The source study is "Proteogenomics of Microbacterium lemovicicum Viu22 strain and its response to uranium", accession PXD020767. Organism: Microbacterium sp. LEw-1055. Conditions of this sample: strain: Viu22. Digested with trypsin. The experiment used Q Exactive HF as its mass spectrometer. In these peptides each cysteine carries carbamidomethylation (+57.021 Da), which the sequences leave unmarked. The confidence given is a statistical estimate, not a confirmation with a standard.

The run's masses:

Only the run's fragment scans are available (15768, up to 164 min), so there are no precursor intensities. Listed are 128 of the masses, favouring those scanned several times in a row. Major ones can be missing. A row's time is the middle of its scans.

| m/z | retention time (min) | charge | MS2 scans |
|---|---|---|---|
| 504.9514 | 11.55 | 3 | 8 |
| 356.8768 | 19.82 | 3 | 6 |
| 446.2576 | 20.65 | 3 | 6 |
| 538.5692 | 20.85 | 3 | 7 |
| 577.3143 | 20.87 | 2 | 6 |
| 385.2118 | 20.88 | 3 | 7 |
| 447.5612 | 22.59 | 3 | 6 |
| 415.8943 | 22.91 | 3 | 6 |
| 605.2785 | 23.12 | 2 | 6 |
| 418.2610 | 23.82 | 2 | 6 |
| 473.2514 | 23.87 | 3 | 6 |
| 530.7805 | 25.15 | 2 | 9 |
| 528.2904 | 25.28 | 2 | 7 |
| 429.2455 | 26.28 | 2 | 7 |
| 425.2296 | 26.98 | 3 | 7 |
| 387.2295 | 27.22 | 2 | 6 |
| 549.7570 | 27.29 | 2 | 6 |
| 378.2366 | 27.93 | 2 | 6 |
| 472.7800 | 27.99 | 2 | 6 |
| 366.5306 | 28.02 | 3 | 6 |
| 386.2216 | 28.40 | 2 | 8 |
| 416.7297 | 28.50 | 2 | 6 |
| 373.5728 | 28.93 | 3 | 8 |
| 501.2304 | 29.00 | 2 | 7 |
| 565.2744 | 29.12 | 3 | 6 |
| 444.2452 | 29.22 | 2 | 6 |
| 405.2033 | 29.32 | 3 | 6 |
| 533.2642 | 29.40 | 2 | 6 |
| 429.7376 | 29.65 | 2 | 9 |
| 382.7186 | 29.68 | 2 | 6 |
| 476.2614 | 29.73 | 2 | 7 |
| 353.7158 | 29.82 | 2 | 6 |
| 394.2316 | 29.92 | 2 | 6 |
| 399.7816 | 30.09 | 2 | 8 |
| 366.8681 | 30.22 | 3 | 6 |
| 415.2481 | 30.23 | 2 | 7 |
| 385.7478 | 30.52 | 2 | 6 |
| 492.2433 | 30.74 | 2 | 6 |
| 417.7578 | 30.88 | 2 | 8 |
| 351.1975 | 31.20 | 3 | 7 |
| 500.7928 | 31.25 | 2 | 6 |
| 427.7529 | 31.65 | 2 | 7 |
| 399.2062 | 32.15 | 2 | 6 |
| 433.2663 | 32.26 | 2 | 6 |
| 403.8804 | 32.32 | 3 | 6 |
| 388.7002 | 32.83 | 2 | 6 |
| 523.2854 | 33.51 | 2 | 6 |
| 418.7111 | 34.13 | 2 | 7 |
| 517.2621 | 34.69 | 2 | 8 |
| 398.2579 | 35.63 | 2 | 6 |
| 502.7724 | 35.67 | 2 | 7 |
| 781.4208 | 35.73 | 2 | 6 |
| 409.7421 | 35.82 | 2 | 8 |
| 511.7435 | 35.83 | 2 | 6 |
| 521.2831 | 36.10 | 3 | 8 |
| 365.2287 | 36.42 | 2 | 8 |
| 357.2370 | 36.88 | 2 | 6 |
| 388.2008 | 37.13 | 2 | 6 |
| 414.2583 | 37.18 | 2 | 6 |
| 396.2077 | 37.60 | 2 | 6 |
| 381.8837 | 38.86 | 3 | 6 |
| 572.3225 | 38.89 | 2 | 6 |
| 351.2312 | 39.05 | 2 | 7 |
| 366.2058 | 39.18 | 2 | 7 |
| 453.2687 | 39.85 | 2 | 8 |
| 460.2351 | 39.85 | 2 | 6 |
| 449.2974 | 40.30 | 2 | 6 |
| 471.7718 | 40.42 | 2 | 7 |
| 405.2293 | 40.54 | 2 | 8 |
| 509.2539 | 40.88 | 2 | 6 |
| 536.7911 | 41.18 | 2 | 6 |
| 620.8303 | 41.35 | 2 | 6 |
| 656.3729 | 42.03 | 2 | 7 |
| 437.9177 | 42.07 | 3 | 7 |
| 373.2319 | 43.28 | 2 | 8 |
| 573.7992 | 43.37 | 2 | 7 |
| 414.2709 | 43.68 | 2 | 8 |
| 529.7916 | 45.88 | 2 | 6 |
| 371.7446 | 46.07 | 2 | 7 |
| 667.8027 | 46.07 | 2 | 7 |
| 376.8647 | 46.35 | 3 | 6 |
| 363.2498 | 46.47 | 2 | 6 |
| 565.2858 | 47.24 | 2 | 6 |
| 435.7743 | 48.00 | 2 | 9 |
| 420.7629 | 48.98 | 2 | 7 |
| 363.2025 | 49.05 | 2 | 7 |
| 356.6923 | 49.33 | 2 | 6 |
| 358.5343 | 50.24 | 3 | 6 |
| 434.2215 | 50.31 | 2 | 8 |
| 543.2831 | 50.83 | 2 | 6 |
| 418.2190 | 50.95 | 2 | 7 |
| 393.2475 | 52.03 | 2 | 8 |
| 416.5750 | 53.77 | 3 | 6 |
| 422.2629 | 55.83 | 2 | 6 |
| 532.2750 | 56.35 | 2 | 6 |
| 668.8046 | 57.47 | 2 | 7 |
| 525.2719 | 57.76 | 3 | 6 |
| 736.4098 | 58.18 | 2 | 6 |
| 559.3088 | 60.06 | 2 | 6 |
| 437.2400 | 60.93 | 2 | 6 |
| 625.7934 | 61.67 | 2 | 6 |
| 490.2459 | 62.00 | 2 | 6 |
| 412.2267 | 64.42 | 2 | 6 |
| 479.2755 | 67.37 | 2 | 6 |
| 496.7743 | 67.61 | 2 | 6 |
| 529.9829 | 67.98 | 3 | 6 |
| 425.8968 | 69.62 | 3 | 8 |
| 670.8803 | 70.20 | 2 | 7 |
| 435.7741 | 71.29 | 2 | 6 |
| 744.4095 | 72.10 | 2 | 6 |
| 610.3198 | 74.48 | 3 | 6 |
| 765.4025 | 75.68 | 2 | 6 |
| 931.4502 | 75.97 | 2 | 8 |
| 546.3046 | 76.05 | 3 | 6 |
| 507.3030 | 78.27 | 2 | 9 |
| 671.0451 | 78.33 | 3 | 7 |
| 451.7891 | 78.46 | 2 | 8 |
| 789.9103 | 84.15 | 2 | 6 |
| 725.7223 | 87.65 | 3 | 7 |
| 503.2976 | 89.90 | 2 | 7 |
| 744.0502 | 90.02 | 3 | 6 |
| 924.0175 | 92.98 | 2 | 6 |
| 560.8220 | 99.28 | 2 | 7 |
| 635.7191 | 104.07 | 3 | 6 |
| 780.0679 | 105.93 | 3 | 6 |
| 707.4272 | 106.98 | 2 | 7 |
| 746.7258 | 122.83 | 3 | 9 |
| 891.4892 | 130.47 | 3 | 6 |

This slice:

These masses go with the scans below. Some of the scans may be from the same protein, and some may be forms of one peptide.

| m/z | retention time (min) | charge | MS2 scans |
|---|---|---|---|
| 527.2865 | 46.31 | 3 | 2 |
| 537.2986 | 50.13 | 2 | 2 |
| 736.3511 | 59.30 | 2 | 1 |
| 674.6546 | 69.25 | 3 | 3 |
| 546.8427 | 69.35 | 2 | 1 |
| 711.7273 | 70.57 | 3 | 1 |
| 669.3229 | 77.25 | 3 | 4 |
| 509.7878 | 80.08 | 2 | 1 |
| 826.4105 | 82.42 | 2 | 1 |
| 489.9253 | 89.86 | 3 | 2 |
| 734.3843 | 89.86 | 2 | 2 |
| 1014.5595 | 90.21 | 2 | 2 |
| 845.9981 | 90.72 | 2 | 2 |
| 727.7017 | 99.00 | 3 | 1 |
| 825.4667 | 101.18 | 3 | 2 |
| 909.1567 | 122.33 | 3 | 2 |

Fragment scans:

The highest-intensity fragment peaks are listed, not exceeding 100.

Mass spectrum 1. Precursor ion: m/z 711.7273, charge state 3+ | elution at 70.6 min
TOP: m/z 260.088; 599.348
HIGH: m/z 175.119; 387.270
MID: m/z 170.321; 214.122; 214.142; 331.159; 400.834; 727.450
Fragment assignments: 175.119 [y1], 387.270 [y3], 599.348 [y5], 727.450 [y6], 260.088 [b3]
Possible peptides:
1. SGDVLIHGESALQVKPDVLR: fairly high

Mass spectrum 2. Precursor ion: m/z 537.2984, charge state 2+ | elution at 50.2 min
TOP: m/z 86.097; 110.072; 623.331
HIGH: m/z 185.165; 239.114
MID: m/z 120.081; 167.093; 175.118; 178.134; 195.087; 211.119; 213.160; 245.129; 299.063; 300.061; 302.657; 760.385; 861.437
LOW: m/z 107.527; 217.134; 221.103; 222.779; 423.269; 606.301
Fragment assignments: 175.118 [y1], 623.331 [y5], 760.385 [y6], 861.437 [y7], 213.160 [b2], 606.301 [y5-NH3], 217.134 [b4-H2O 2+], 185.165 [a2], 211.119 [int(TH-CO)], 221.103 [int(TH-H2O)], 239.114 [int(TH)], 245.129 [int(PF)], 86.097 [immonium L/I], 110.072 [immonium H], 120.081 [immonium F]
Possible peptides:
1. IVTHPFFGR: high
Protein: Elongation factor G (fusA, A0A4Y3QGD4, Microbacterium testaceum)

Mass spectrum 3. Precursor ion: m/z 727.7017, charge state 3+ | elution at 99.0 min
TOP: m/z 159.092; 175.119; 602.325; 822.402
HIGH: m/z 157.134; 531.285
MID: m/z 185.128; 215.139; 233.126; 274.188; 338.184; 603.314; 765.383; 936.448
Fragment assignments: 175.119 [y1], 274.188 [y2], 531.285 [y4], 602.325 [y5], 765.383 [y6], 822.402 [y7], 936.448 [y8], 185.128 [b2], 157.134 [a2], 215.139 [int(TL)], 159.092 [immonium W]
Possible peptides:
1. LASETLTWLETNGYAEQVR: fairly high

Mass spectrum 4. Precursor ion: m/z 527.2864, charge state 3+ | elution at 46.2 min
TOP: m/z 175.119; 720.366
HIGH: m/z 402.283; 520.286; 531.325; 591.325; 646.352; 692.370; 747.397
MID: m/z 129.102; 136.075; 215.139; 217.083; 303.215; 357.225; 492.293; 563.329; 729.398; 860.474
Fragment assignments: 175.119 [y1], 303.215 [y2], 402.283 [y3], 531.325 [y4], 646.352 [y5], 747.397 [y6], 860.474 [y7], 357.225 [b3], 520.286 [b4], 591.325 [b5], 720.366 [b6], 492.293 [a4], 563.329 [a5], 692.370 [a6], 215.139 [int(LT)], 217.083 [int(TD)], 136.075 [immonium Y]
Possible peptides:
1. RVTYAELTDEVKR: high

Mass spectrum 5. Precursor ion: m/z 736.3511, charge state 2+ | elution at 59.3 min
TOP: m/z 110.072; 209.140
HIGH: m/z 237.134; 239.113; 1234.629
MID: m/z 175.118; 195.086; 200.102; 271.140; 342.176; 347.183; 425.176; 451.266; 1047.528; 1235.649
Fragment assignments: 175.118 [y1], 1047.528 [y9], 239.113 [b2], 425.176 [b4], 195.086 [int(HG)], 110.072 [immonium H]
Possible peptides:
1. THGEPPAFDFTPR: fairly high

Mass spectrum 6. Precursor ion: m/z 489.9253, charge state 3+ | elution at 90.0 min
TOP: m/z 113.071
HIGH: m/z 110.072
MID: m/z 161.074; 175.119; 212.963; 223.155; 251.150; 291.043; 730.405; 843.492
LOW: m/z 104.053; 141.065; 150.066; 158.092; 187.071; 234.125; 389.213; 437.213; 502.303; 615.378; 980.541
Fragment assignments: 175.119 [y1], 389.213 [y3], 502.303 [y4], 615.378 [y5], 730.405 [y6], 843.492 [y7], 980.541 [y8], 158.092 [y1-NH3], 161.074 [a2], 187.071 [int(GE)], 223.155 [int(LH-CO)], 251.150 [int(LH)], 437.213 [int(GELH)], 104.053 [immonium M], 110.072 [immonium H]
Possible peptides:
1. GMGELHLDILVDR: high
Protein: Elongation factor G (fusA, A0A4Y3QGD4, Microbacterium testaceum)

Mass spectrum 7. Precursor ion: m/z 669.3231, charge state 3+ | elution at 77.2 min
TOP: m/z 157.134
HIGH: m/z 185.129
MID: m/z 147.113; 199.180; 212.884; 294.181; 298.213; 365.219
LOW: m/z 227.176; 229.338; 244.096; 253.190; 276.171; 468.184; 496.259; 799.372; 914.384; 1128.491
Fragment assignments: 147.113 [y1], 294.181 [y2], 365.219 [y3], 496.259 [y4], 799.372 [y7], 1128.491 [y10], 185.129 [b2], 298.213 [b3], 276.171 [y2-H2O], 157.134 [a2], 199.180 [int(IL-CO)], 227.176 [int(IL)]
Possible peptides:
1. AILLDGASHDVDSSEMAFK: high
Protein: Elongation factor G (fusA, A0A4Y3QGD4, Microbacterium testaceum)

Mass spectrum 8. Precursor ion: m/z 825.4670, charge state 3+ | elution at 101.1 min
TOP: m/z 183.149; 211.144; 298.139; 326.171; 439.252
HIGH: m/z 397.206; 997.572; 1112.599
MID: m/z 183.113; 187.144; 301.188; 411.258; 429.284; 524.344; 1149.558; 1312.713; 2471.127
Fragment assignments: 301.188 [y3], 429.284 [y4], 997.572 [y10], 1112.599 [y11], 1312.713 [y13], 211.144 [b2], 439.252 [b4], 183.149 [a2], 411.258 [a4], 298.139 [int(PAE)], 326.171 [int(PID)], 397.206 [int(DIPA)]
Possible peptides:
1. LPIDIPAEVTITVDGQAVNVKGPK: fairly high

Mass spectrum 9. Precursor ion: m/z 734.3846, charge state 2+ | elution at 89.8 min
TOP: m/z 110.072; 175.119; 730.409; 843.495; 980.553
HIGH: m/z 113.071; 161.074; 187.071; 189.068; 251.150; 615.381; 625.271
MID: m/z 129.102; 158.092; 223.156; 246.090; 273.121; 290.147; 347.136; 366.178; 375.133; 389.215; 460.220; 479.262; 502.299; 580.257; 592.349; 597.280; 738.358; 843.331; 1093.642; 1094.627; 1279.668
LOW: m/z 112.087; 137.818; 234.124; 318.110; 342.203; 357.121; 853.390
Same neutral mass as scan 6, at another charge and at about the same time. The peaks in common include scan 6's y1, y3, y4, y5, y6, y7 and y8.
Fragment assignments: 175.119 [y1], 290.147 [y2], 389.215 [y3], 502.299 [y4], 615.381 [y5], 730.409 [y6], 843.495 [y7], 980.553 [y8], 1093.642 [y9], 189.068 [b2], 246.090 [b3], 375.133 [b4], 625.271 [b6], 738.358 [b7], 853.390 [b8], 158.092 [y1-NH3], 273.121 [y2-NH3], 357.121 [b4-H2O], 161.074 [a2], 347.136 [a4], 597.280 [a6], 187.071 [int(GE)], 223.156 [int(LH-CO)], 251.150 [int(LH)], 318.110 [int(MGE)], 342.203 [int(LDI)], 366.178 [int(HLD)], 479.262 [int(LHLD)], 110.072 [immonium H], 112.087 [immonium R-NH3]
Possible peptides:
1. GMGELHLDILVDR: high
Protein: Elongation factor G (fusA, A0A4Y3QGD4, Microbacterium testaceum)

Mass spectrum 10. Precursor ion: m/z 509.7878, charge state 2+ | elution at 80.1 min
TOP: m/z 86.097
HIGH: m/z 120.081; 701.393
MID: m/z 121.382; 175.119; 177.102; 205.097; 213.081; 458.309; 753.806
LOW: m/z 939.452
Fragment assignments: 175.119 [y1], 458.309 [y4], 701.393 [y7], 205.097 [b2], 177.102 [a2], 86.097 [immonium L/I], 120.081 [immonium F]
Possible peptides:
1. FGIGADGILR: low
2. FGIGADGLLR: low
I/L variants: identical fragment masses.
Protein: Diaminopimelate epimerase (dapF, A0A147FAL7, Microbacterium testaceum)

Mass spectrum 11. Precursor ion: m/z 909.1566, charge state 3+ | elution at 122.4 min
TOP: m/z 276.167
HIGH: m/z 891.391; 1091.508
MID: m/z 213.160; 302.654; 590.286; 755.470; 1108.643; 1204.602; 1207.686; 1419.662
Fragment assignments: 276.167 [y2], 590.286 [y6], 891.391 [y8], 1091.508 [y10], 1204.602 [y11], 1419.662 [y14], 213.160 [b2], 755.470 [b7], 1108.643 [b12], 1207.686 [b13]
Possible peptides:
1. VLSDKVIPGAGAVVGSALSIWDAAGDTR: fairly high

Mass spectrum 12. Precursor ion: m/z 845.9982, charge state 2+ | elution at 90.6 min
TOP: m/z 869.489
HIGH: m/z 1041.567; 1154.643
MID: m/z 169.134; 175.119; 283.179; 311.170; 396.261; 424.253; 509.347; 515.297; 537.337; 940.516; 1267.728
Fragment assignments: 175.119 [y1], 515.297 [y5], 869.489 [y9], 940.516 [y10], 1041.567 [y11], 1154.643 [y12], 1267.728 [y13], 424.253 [b5], 537.337 [b6], 396.261 [a5], 311.170 [int(GGPV)]
Possible peptides:
1. LGGPVLLTAPGSLPGSVR: fairly high

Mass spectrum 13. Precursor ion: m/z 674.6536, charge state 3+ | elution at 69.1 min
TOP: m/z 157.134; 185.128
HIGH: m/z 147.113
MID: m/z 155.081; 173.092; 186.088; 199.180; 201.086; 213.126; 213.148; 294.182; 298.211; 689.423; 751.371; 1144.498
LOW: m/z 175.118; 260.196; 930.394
Compared with scan 7, this peptide measures about 15.99 Da heavier. The peaks in common include that scan's b2, b3, y1 and y2. Moved by the same mass: that scan's y10 to 1144.498.
Fragment assignments: 147.113 [y1], 294.182 [y2], 930.394 [y8], 1144.498 [y10], 185.128 [b2], 298.211 [b3], 157.134 [a2]
Possible peptides:
1. AILLDGASHDVDSSEM[Oxidation]AFK: fairly high
Protein: Elongation factor G (fusA, A0A4Y3QGD4, Microbacterium testaceum)

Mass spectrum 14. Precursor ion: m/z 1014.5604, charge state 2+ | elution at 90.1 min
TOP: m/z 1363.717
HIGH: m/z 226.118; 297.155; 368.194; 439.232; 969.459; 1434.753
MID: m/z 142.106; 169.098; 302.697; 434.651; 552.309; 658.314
Fragment assignments: 658.314 [y5], 969.459 [y8], 1363.717 [y12], 1434.753 [y13], 169.098 [int(PA)], 226.118 [int(PQ)], 297.155 [int(PAGA)], 368.194 [int(PAGAA)], 439.232 [int(PAGAAA)]
Possible peptides:
1. LLPAGAAAPALLPVDEEPQR: low

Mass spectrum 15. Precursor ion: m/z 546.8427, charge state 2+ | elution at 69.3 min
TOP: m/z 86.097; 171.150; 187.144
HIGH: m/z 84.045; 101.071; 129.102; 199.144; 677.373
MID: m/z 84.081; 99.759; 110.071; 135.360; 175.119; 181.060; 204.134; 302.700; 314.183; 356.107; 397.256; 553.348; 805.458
Fragment assignments: 397.256 [y3], 553.348 [y5], 199.144 [b2], 129.102 [y1-H2O], 171.150 [a2], 84.081 [immonium K-NH3], 86.097 [immonium L/I], 110.071 [immonium H]
Possible peptides:
1. VVLDIGVHLK: fairly high

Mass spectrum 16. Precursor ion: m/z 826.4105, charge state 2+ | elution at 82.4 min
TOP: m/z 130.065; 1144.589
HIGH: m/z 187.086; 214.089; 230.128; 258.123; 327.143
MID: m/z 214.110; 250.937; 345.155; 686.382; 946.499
Fragment assignments: 686.382 [y6], 946.499 [y8], 1144.589 [y10], 258.123 [b2], 345.155 [b3], 327.143 [b3-H2O], 230.128 [a2]
Possible peptides:
1. AWSYPTPYPTAIER: fairly high

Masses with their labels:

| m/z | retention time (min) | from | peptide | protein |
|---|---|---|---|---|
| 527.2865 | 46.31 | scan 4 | RVTYAELTDEVKR | - |
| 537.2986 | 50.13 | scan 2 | IVTHPFFGR | fusA |
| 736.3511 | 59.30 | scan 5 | THGEPPAFDFTPR | - |
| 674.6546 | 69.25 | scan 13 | AILLDGASHDVDSSEM[Oxidation]AFK | fusA |
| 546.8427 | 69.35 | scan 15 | VVLDIGVHLK | - |
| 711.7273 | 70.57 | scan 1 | SGDVLIHGESALQVKPDVLR | - |
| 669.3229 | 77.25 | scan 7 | AILLDGASHDVDSSEMAFK | fusA |
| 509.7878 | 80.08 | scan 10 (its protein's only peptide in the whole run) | FGIGADGILR (I or L uncertain) | dapF (rests on one peptide) |
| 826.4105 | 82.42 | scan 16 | AWSYPTPYPTAIER | - |
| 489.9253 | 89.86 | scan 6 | GMGELHLDILVDR | fusA |
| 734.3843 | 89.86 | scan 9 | GMGELHLDILVDR | fusA |
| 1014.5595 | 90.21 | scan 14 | LLPAGAAAPALLPVDEEPQR (uncertain) | - |
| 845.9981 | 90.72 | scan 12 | LGGPVLLTAPGSLPGSVR | - |
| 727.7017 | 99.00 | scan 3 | LASETLTWLETNGYAEQVR | - |
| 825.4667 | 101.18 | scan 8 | LPIDIPAEVTITVDGQAVNVKGPK | - |
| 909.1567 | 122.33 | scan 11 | VLSDKVIPGAGAVVGSALSIWDAAGDTR | - |

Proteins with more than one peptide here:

- Scans 2, 6, 7, 9 and 13: 3 peptides of Elongation factor G (fusA, A0A4Y3QGD4, Microbacterium testaceum). These scans cover residues 324-332, 460-472 and 575-593 of its 704 residues.